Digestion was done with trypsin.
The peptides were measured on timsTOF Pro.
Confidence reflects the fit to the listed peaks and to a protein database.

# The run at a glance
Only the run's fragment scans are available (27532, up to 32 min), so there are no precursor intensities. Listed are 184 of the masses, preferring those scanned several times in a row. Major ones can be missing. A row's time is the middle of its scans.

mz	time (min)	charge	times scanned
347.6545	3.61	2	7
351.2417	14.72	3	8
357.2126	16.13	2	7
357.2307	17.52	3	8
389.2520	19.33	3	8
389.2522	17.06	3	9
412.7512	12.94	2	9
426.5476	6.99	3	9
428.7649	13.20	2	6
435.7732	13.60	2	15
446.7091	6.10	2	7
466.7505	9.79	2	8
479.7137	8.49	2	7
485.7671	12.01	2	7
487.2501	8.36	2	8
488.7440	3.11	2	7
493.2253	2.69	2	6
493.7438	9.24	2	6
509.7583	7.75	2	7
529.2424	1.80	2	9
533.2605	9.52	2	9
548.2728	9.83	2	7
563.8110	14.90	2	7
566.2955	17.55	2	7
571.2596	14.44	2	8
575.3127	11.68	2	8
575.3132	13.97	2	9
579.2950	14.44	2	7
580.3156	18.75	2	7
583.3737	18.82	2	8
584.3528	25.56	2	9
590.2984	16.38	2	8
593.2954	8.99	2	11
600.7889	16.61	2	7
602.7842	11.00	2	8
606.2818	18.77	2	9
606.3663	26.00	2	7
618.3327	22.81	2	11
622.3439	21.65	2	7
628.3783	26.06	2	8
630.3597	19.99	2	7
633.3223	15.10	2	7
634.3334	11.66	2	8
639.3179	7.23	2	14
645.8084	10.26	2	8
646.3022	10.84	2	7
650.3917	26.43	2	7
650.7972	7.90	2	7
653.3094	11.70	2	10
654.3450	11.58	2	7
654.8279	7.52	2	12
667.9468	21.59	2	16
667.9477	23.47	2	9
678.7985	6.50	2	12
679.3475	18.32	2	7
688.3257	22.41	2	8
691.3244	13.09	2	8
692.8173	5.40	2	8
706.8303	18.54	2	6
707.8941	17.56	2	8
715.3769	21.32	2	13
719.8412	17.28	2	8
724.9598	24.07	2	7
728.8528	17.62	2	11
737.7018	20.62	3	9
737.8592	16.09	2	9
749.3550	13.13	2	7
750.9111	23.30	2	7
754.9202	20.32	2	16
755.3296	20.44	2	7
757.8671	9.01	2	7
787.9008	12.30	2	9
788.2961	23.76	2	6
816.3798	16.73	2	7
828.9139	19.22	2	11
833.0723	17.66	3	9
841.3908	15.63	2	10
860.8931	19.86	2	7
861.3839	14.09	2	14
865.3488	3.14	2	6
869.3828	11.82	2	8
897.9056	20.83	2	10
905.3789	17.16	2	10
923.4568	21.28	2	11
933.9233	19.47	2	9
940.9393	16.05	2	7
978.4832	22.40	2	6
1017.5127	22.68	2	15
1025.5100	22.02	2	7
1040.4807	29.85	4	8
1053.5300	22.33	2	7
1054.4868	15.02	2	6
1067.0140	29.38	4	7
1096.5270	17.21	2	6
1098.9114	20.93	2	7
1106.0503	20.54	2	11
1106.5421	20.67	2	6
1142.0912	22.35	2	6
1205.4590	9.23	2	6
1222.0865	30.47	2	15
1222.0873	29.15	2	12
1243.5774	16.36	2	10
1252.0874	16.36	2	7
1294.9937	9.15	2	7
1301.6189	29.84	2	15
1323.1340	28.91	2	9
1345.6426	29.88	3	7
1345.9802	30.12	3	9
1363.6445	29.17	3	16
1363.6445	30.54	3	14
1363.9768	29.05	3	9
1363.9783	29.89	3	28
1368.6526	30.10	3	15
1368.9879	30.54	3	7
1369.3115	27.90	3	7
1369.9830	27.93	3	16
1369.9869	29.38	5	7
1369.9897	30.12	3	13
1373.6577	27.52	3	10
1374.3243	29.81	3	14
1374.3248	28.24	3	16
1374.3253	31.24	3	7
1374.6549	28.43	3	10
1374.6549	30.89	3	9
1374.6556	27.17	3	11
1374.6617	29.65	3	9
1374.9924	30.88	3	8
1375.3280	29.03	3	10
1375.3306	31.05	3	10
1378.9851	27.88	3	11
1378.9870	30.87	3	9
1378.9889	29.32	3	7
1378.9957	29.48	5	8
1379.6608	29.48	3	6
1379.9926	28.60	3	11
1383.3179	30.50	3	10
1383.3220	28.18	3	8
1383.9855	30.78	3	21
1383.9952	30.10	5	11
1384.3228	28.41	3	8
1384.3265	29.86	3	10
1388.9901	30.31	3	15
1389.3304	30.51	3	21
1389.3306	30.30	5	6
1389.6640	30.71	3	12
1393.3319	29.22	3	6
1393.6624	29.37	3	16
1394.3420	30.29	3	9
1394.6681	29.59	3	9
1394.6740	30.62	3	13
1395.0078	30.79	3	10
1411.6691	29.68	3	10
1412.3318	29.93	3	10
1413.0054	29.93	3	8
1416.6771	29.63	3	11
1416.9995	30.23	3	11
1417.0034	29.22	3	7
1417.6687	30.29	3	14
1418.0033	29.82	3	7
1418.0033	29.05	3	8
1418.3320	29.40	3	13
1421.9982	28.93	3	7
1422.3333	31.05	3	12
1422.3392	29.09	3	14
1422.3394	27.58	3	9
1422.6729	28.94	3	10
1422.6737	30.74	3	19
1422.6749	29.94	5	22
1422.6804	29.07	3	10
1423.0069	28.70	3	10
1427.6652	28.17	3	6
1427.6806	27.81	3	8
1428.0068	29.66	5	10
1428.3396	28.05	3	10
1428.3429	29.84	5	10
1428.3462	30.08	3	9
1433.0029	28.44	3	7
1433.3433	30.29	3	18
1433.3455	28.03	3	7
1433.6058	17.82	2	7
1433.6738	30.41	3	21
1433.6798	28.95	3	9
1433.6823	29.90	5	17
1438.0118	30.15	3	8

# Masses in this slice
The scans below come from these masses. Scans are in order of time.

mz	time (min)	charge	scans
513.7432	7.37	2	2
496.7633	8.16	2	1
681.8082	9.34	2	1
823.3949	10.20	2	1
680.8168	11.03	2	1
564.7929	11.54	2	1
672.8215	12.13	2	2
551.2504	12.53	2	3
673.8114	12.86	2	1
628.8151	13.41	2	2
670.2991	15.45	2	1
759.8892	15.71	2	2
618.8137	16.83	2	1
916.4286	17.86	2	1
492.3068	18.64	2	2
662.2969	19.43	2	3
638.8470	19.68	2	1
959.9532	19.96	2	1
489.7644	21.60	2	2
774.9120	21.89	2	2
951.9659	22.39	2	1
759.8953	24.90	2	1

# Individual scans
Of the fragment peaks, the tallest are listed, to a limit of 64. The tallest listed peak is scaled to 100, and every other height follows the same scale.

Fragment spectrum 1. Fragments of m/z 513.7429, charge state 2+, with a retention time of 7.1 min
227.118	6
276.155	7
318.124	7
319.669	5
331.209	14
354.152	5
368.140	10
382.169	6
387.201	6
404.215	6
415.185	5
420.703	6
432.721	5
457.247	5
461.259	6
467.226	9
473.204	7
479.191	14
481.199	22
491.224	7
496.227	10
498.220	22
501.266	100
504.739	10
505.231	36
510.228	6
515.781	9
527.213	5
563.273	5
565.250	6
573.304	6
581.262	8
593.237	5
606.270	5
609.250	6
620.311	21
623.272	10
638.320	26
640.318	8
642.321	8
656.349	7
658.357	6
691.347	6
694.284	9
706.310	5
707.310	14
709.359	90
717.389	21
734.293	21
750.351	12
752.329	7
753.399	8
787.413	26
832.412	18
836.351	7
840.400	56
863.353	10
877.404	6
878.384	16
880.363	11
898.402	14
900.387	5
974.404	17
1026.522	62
Possible sequences: {"WMAHPQEK": 0.99}
Marked peaks:
276.16: y2
318.12: b2
319.67: y5++
404.22: y3
420.70: y7++
501.27: y4
504.74: precursor-H2O++
505.23: precursor-NH3++
620.31: y5-H2O
623.27: b5
638.32: y5
691.35: y6-H2O
709.36: y6
734.29: b6-NH3
840.40: y7
863.35: b7-NH3
880.36: b7

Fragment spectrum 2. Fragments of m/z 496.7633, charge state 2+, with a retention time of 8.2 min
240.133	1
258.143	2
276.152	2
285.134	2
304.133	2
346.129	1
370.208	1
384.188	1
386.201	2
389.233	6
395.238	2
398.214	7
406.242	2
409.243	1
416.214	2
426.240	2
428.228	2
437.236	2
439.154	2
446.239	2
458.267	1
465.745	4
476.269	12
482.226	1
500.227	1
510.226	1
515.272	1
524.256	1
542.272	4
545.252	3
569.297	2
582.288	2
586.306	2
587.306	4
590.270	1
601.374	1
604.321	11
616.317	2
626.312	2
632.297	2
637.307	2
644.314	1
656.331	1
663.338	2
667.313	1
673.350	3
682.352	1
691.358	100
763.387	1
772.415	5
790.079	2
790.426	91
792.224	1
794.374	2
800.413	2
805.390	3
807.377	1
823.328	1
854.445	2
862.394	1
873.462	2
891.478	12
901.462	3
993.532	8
Possible sequences: {"TTVSQSLEK": 0.99}
Marked peaks:
258.14: y2-H2O
276.15: y2
389.23: y3
416.21: internal TVSQ
437.24: y8-H2O++
446.24: y8++
458.27: y4-H2O
476.27: y4
500.23: b5-NH3
586.31: y5-H2O
587.31: y5-NH3
604.32: y5
673.35: y6-H2O
691.36: y6
772.42: y7-H2O
790.43: y7
873.46: y8-H2O
891.48: y8

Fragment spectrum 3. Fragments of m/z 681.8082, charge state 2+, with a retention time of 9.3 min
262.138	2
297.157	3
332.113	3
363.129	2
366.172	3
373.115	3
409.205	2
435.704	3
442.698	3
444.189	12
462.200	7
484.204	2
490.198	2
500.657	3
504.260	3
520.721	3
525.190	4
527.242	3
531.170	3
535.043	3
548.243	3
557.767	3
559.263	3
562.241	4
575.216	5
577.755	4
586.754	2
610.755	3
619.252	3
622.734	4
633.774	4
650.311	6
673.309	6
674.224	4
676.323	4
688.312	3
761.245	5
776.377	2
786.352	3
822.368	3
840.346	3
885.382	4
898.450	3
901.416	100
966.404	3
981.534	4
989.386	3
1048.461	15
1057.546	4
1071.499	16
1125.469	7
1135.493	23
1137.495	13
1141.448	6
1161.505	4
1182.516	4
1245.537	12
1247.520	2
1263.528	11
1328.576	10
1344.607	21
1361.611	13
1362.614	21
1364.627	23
Possible sequences: {"VQSM[+15.9949]PEINDADK": 0.99}
Marked peaks:
262.14: y2
297.16: b3-H2O
363.13: internal QSM[+15.9949]
442.70: y8-NH3++
444.19: b4-H2O
462.20: b4
559.26: b5
562.24: y5
673.31: precursor-NH3++
786.35: y7-H2O
901.42: y8
1048.46: y9
1135.49: y10
1245.54: y11-H2O
1263.53: y11
1362.61: precursor

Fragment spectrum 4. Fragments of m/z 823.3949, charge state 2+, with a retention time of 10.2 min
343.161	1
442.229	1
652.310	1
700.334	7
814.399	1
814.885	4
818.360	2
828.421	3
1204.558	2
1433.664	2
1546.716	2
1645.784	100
Possible sequences: {"VNEVNFDKPENARN": 0.90}
Marked peaks:
343.16: b3
442.23: b4
652.31: y11++
700.33: y6
814.40: precursor-H2O++
814.89: precursor-NH3++
818.36: b7
828.42: y7
1204.56: y10
1546.72: y13
1645.78: precursor

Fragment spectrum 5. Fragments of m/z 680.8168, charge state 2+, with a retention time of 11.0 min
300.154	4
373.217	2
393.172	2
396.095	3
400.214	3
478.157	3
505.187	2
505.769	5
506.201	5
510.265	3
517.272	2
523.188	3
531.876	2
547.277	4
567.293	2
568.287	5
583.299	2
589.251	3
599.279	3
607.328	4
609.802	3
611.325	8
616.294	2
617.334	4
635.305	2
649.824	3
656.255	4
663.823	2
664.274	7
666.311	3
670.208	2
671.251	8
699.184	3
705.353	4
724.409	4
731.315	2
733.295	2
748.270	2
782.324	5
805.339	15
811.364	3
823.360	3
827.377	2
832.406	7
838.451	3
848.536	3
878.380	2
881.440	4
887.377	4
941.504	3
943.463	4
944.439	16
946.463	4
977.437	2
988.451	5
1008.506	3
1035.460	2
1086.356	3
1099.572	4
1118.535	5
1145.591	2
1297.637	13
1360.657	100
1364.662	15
Possible sequences: {"M[+15.9949]NNFNLHTPTR": 0.90}
Marked peaks:
373.22: y3
505.19: b4-H2O
523.19: b4
611.33: y5
724.41: y6
733.30: b6-NH3
838.45: y7
887.38: b7
1099.57: y9

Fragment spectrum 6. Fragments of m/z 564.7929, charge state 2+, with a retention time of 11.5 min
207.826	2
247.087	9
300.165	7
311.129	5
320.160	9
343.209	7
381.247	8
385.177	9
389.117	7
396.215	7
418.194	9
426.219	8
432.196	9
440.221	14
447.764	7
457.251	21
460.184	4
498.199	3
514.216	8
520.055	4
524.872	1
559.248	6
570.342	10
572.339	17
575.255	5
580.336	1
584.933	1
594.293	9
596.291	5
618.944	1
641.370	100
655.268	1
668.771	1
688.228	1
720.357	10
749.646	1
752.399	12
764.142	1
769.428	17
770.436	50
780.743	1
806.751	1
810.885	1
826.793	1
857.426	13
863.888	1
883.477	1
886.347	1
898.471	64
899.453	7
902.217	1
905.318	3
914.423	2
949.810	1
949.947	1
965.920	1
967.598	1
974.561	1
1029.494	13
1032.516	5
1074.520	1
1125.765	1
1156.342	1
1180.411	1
Possible sequences: {"VMEQAINAPR": 0.99}
Marked peaks:
343.21: y3
440.22: y4-NH3
457.25: y4
460.18: internal MEQA
559.25: b5
570.34: y5
641.37: y6
752.40: y7-NH3
769.43: y7
857.43: b8
898.47: y8
1029.49: y9

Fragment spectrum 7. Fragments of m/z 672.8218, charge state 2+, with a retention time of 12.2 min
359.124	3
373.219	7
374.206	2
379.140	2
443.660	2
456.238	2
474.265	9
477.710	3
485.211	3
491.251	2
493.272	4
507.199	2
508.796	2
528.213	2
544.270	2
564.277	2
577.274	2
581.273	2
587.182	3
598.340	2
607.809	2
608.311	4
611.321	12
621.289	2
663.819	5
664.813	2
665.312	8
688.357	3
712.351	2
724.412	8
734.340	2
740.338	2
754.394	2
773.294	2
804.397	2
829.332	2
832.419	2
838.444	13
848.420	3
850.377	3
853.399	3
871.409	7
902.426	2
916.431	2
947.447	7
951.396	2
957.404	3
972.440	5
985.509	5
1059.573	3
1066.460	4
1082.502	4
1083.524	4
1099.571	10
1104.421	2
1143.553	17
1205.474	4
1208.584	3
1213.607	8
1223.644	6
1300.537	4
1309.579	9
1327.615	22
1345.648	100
Against scan 5, this peptide measures about 15.99 Da lighter. Shared peaks include that scan's y3, y5, y6, y7 and y9. Moved by the same mass: that scan's b4 to 507.20.
Possible sequences: {"MNNFNLHTPTR": 0.99}
Marked peaks:
373.22: y3
474.27: y4
477.71: b8-H2O++
493.27: y8++
507.20: b4
611.32: y5
663.82: precursor-H2O++
724.41: y6
734.34: b6
838.44: y7
972.44: b8
985.51: y8
1099.57: y9
1213.61: y10

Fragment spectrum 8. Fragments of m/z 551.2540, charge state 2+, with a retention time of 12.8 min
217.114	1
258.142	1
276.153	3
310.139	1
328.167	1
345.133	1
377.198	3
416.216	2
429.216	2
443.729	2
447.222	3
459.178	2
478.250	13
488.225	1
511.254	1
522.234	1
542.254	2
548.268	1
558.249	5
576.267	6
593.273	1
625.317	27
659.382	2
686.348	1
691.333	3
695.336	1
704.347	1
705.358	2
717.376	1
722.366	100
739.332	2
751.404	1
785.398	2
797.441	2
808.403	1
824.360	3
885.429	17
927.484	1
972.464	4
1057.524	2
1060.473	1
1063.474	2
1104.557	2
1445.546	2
Possible sequences: {"ESYPFTTEK": 0.99}
Marked peaks:
258.14: y2-H2O
276.15: y2
377.20: y3
447.22: internal PFTT
459.18: b4-H2O
478.25: y4
542.25: precursor-H2O++
625.32: y5
704.35: y6-H2O
722.37: y6
885.43: y7
972.46: y8

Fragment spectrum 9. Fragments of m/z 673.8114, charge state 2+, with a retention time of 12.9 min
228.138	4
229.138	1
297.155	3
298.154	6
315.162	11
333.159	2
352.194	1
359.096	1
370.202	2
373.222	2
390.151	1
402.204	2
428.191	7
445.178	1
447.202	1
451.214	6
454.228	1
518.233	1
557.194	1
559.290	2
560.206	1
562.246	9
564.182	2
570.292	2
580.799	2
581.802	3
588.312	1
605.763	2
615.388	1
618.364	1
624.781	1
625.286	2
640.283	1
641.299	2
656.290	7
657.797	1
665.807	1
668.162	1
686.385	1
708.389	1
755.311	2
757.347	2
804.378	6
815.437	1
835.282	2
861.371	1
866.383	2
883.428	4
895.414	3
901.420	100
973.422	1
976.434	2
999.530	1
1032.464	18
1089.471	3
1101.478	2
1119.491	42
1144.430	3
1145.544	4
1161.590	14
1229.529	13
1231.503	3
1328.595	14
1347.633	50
Relative to scan 3, the neutral mass is about 15.99 Da lighter. The peaks in common include that scan's y5 and y8. Moved by the same mass: scan 3's y9 to 1032.46, y10 to 1119.49.
Possible sequences: {"VQSMPEINDADK": 0.90}
Marked peaks:
228.14: b2
297.16: b3-H2O
315.16: b3
428.19: b4-H2O
451.21: y8++
454.23: internal PEIN
562.25: y5
804.38: y7
901.42: y8
1032.46: y9
1101.48: y10-H2O
1119.49: y10
1229.53: y11-H2O

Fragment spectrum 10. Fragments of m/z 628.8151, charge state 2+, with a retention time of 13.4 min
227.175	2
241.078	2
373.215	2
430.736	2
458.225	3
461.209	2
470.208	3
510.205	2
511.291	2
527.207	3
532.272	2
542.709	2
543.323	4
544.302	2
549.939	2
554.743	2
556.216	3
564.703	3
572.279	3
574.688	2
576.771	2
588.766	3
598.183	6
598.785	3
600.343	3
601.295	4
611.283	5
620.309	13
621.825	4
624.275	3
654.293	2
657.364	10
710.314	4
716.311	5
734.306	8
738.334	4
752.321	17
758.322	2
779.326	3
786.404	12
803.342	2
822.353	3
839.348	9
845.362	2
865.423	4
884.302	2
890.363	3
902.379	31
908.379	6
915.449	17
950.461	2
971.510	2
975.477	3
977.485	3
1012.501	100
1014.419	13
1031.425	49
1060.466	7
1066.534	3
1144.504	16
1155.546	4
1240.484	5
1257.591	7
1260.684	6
Possible sequences: {"IMPEENGITPR": 0.99}
Marked peaks:
373.22: y3
458.23: y8++
527.21: internal PEENG
543.32: y5
572.28: y10++
620.31: precursor-NH3++
657.36: y6
786.40: y7
915.45: y8
1012.50: y9

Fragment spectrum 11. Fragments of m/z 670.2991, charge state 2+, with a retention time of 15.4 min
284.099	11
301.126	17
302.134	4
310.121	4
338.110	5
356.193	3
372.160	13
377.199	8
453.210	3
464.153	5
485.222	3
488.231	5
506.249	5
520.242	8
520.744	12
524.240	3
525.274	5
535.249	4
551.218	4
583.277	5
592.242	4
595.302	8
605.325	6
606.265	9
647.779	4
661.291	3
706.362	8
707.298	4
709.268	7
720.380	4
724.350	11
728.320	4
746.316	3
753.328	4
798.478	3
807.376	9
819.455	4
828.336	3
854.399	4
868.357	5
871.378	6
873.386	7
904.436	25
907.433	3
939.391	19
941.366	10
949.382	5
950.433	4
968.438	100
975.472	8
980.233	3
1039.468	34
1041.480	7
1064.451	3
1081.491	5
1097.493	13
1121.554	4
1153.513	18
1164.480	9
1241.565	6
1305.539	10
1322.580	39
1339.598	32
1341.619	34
Possible sequences: {"WNAPM[+15.9949]EAFTEK": 0.99}
Marked peaks:
284.10: b2-NH3
301.13: b2
372.16: b3
377.20: y3
506.25: y4-H2O
520.24: y9++
592.24: internal PM[+15.9949]EAF
595.30: y5
661.29: precursor-H2O++
724.35: y6
807.38: y7-CH4SO
871.38: y7
904.44: y8-CH4SO
950.43: y8-H2O
968.44: y8
975.47: y9-CH4SO
1039.47: y9
1064.45: b9
1153.51: y10

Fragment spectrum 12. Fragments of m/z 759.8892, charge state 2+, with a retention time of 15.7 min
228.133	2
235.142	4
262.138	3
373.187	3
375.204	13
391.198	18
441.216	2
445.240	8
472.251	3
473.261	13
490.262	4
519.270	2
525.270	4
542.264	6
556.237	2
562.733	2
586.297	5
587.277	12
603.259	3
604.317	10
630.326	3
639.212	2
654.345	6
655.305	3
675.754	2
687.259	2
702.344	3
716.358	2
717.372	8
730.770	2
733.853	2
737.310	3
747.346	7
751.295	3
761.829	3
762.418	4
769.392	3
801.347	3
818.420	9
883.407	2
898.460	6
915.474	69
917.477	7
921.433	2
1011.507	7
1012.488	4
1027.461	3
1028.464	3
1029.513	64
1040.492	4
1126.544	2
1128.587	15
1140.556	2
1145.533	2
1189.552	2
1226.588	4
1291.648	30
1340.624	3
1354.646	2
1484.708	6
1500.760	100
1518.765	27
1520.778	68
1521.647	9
Possible sequences: {"QVYVNPTNEVIDK": 0.99}
Marked peaks:
228.13: b2
262.14: y2
373.19: b3-H2O
391.20: b3
472.25: b4-H2O
490.26: b4
586.30: b5-H2O
587.28: b5-NH3
654.35: internal PTNEVI
717.37: y6
818.42: y7
898.46: y8-NH3
915.47: y8
1011.51: y9-H2O
1012.49: y9-NH3
1028.46: b9-NH3
1029.51: y9
1126.54: b10-H2O
1128.59: y10
1291.65: y11
1354.65: b12-H2O
1518.77: precursor

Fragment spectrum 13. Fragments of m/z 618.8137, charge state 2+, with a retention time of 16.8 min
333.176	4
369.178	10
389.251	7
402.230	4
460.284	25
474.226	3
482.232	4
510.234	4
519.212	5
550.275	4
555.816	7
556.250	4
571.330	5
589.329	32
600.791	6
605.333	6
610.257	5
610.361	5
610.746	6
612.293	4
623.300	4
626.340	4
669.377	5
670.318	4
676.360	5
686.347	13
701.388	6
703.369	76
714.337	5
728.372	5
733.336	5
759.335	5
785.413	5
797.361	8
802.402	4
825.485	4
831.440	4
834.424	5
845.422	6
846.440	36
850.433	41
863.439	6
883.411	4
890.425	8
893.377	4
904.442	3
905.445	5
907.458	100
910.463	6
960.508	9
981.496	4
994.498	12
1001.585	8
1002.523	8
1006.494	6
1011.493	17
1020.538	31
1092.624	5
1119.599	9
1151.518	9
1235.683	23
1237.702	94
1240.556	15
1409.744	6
Possible sequences: {"ESLGFNEATIR": 0.99}
Marked peaks:
369.18: b4-H2O
389.25: y3
460.28: y4
589.33: y5
686.35: y6-NH3
703.37: y6
759.34: b7-H2O
850.43: y7
890.43: y8-NH3
907.46: y8
1002.52: y9-H2O
1020.54: y9

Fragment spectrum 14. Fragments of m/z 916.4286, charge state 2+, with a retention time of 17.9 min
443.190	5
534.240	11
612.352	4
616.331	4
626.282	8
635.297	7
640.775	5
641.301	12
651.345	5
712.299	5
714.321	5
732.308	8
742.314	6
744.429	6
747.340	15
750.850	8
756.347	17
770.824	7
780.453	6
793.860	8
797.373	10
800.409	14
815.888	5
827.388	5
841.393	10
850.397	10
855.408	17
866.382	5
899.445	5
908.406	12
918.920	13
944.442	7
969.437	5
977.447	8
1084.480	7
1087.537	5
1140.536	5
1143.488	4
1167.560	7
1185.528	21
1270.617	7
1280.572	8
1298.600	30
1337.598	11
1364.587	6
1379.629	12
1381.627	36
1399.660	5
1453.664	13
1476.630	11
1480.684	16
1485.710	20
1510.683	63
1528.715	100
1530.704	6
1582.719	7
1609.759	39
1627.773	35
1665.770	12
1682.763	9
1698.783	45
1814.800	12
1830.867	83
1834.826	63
Possible sequences: {"FAHSNGQLNDTLTEVAD": 0.90}
Marked peaks:
534.24: y5
641.30: b12-NH3++
742.31: b7
756.35: b14-NH3++
841.39: b16-NH3++
855.41: b8
969.44: b9
977.45: y9
1084.48: b10
1185.53: b11
1270.62: a12
1298.60: b12
1381.63: b13-H2O
1399.66: b13
1510.68: b14-H2O
1528.72: b14
1609.76: b15-H2O
1627.77: b15
1698.78: b16

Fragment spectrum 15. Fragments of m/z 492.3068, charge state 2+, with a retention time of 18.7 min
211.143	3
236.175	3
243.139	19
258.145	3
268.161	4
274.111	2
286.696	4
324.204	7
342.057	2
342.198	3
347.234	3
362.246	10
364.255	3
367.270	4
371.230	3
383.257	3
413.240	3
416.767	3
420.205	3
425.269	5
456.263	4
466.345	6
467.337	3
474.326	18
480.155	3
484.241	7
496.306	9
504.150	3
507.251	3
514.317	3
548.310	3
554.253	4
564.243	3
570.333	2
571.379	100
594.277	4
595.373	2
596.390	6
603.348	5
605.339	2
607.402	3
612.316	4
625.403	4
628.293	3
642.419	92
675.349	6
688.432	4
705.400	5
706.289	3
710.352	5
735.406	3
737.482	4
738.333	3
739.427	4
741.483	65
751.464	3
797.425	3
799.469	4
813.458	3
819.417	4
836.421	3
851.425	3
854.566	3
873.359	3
Possible sequences: {"ELVAPILTK": 0.98}
Marked peaks:
211.14: internal PI
342.20: b3
413.24: b4
474.33: y4
571.38: y5
642.42: y6
741.48: y7
854.57: y8

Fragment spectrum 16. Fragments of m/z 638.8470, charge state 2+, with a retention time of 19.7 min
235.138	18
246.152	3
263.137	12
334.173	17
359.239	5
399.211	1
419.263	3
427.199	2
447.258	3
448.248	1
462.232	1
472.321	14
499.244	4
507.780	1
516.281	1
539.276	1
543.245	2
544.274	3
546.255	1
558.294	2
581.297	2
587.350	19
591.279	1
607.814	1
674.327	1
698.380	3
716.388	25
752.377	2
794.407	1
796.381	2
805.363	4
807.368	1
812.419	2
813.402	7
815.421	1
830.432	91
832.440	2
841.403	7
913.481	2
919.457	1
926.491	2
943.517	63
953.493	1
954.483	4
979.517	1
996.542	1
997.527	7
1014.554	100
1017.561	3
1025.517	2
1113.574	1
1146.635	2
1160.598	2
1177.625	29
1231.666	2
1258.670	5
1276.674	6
Possible sequences: {"VYALNEDLIAR": 0.99}
Marked peaks:
246.15: y2
263.14: b2
334.17: b3
359.24: y3
419.26: a4
447.26: b4
462.23: internal YALN
472.32: y4
507.78: y9++
544.27: b5-NH3
587.35: y5
698.38: y6-H2O
716.39: y6
805.36: b7
812.42: y7-H2O
813.40: y7-NH3
830.43: y7
926.49: y8-NH3
943.52: y8
996.54: y9-H2O
997.53: y9-NH3
1014.55: y9
1160.60: y10-NH3
1177.63: y10

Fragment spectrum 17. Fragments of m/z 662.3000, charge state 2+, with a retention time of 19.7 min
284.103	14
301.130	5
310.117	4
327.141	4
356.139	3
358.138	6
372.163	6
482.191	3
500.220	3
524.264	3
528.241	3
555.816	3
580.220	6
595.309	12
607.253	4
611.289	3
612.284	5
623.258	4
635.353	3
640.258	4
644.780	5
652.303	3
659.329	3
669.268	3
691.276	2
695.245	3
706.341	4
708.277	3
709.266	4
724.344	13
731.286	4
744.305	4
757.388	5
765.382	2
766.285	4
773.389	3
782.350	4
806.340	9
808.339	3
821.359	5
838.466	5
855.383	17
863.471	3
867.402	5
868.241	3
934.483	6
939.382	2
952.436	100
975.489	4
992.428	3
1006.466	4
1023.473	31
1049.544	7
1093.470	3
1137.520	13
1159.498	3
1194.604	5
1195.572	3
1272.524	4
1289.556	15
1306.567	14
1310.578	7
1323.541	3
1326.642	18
Compared with scan 11, this peptide measures about 16.00 Da lighter. Recurring here: scan 11's b2, b3, y5 and y6. Moved by the same mass: that scan's y7 to 855.38, y8 to 952.44, y9 to 1023.47, y10 to 1137.52.
Possible sequences: {"WNAPMEAFTEK": 0.99}
Marked peaks:
284.10: b2-NH3
301.13: b2
358.14: internal PME
372.16: b3
524.26: y4
595.31: y5
706.34: y6-H2O
724.34: y6
855.38: y7
952.44: y8
1023.47: y9
1137.52: y10

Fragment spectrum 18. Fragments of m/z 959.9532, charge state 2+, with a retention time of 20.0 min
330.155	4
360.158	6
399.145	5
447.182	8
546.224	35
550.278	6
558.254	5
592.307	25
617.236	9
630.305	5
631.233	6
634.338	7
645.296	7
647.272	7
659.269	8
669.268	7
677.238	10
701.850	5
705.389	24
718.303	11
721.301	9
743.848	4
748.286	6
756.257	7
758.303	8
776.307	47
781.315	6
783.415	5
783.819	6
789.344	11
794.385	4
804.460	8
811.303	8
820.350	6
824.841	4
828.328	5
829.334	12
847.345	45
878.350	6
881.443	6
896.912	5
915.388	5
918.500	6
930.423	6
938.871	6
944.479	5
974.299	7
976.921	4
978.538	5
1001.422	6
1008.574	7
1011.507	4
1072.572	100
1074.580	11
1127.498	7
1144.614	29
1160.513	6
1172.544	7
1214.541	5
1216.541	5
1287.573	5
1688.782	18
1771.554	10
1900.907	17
Possible sequences: {"MVESDDVAPGNVLGIM[+15.9949]QK": 0.90}
Marked peaks:
360.16: b3
447.18: b4
592.31: y5
677.24: b6
705.39: y6
758.30: b7-H2O
776.31: b7
804.46: y7
829.33: b8-H2O
847.35: b8
918.50: y8
1001.42: b10
1008.57: y10-CH4SO
1072.57: y10
1214.54: b12
1688.78: y16

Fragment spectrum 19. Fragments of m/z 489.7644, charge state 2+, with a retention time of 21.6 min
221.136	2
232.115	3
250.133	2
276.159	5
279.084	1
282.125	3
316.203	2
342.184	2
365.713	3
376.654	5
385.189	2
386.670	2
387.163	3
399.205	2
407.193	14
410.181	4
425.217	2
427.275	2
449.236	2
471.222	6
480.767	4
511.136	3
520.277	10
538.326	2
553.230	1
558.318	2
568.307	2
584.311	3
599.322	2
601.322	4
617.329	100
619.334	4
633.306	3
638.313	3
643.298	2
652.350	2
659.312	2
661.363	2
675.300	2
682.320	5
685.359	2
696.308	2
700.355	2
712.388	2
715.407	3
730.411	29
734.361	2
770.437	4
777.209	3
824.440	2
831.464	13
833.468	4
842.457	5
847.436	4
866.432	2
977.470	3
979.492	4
Possible sequences: {"FTIPLMEK": 0.99}
Marked peaks:
342.18: internal PLM
365.71: y6++
407.19: y3
471.22: internal PLME
480.77: precursor-H2O++
520.28: y4
599.32: y5-H2O
617.33: y5
730.41: y6
831.46: y7

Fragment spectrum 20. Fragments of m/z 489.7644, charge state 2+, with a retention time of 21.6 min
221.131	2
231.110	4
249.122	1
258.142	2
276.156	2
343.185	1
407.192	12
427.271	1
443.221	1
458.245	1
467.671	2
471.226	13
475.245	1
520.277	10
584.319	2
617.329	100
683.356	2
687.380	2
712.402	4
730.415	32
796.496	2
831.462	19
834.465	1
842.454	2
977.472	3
The same precursor as scan 19 and at about the same time. Shared peaks include that scan's y3, y4, y5, y6 and y7.
Possible sequences: {"FTIPLMEK": 0.99}
Marked peaks:
221.13: a2
231.11: b2-H2O
249.12: b2
258.14: y2-H2O
276.16: y2
407.19: y3
471.23: internal PLME
520.28: y4
617.33: y5
712.40: y6-H2O
730.42: y6
831.46: y7

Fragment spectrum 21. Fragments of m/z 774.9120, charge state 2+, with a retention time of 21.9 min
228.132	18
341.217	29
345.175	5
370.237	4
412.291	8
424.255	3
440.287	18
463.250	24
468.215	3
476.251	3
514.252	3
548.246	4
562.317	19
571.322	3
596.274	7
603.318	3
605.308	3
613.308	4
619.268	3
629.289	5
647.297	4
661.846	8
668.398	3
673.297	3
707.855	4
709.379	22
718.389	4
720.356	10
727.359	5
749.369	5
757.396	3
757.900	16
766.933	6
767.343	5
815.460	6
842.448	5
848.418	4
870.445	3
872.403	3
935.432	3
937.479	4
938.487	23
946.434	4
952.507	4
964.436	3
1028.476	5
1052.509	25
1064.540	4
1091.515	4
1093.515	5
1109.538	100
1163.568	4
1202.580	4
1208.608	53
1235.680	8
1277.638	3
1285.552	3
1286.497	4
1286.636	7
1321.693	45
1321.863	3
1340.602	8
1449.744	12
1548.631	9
Possible sequences: {"IQVVGDDLFVTNTK": 0.75}
Marked peaks:
228.13: internal QV
341.22: b3
345.18: y3-NH3
412.29: a4
440.29: b4
463.25: y4
562.32: y5
709.38: y6
727.36: b7
1052.51: y9
1091.52: y10-H2O
1109.54: y10
1208.61: y11

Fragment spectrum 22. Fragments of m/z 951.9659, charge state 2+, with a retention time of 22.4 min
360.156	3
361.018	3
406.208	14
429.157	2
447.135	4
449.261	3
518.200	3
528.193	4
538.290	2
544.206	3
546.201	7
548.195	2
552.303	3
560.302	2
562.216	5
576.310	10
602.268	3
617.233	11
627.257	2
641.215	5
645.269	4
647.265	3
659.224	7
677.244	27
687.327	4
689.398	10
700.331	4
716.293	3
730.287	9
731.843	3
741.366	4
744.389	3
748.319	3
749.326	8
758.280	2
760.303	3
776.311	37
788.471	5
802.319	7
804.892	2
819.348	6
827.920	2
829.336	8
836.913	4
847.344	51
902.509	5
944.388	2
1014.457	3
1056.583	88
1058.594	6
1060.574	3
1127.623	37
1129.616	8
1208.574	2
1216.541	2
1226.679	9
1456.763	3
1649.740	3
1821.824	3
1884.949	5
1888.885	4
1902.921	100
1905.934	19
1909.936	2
Against scan 18, the neutral mass is about 15.97 Da lighter. The peaks in common include that scan's b3, b6, b7 and b8. Moved by the same mass: scan 18's y6 to 689.40, y7 to 788.47, y8 to 902.51, y10 to 1056.58.
Possible sequences: {"MVESDDVAPGNVLGIMQK": 0.99}
Marked peaks:
360.16: b3
406.21: y3
447.14: internal ESDD
544.21: b5-H2O
562.22: b5
576.31: y5
659.22: b6-H2O
677.24: b6
689.40: y6
748.32: a7
776.31: b7
788.47: y7
819.35: a8
827.92: y16-H2O++
829.34: b8-H2O
836.91: y16++
847.34: b8
902.51: y8
944.39: b9
1056.58: y10
1127.62: y11
1226.68: y12
1456.76: y14
1902.92: precursor

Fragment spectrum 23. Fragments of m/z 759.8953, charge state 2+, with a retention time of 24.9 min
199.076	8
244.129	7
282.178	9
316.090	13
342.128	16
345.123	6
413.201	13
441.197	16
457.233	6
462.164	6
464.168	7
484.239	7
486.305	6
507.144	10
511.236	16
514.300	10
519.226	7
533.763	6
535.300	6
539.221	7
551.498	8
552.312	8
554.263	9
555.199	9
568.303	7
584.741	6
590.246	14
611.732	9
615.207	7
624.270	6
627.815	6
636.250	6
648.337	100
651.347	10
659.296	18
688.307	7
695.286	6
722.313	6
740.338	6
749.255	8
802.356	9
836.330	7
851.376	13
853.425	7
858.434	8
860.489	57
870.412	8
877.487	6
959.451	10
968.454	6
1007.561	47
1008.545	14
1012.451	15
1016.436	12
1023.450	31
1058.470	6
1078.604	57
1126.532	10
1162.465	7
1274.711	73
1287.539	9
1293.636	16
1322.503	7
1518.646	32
Possible sequences: {"DEPVAFVLPGTAFR": 0.90}
Marked peaks:
342.13: b3
413.20: a4
441.20: b4
514.30: internal PVAFV
648.34: y6
659.30: b6
853.43: b8-H2O
860.49: y8
1007.56: y9
1078.60: y10
1274.71: y12

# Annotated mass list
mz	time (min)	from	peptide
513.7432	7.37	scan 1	WMAHPQEK
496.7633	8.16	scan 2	TTVSQSLEK
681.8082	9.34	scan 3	VQSM[+15.9949]PEINDADK
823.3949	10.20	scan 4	VNEVNFDKPENARN
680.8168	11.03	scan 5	M[+15.9949]NNFNLHTPTR
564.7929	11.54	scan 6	VMEQAINAPR
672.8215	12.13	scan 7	MNNFNLHTPTR
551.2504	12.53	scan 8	ESYPFTTEK
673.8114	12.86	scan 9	VQSMPEINDADK
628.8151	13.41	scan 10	IMPEENGITPR
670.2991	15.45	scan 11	WNAPM[+15.9949]EAFTEK
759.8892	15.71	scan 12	QVYVNPTNEVIDK
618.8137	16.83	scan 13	ESLGFNEATIR
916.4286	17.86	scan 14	FAHSNGQLNDTLTEVAD
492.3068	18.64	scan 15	ELVAPILTK
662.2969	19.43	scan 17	WNAPMEAFTEK
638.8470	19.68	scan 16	VYALNEDLIAR
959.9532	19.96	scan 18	MVESDDVAPGNVLGIM[+15.9949]QK
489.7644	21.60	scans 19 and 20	FTIPLMEK
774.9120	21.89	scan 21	IQVVGDDLFVTNTK (uncertain)
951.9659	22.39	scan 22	MVESDDVAPGNVLGIMQK
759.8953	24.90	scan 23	DEPVAFVLPGTAFR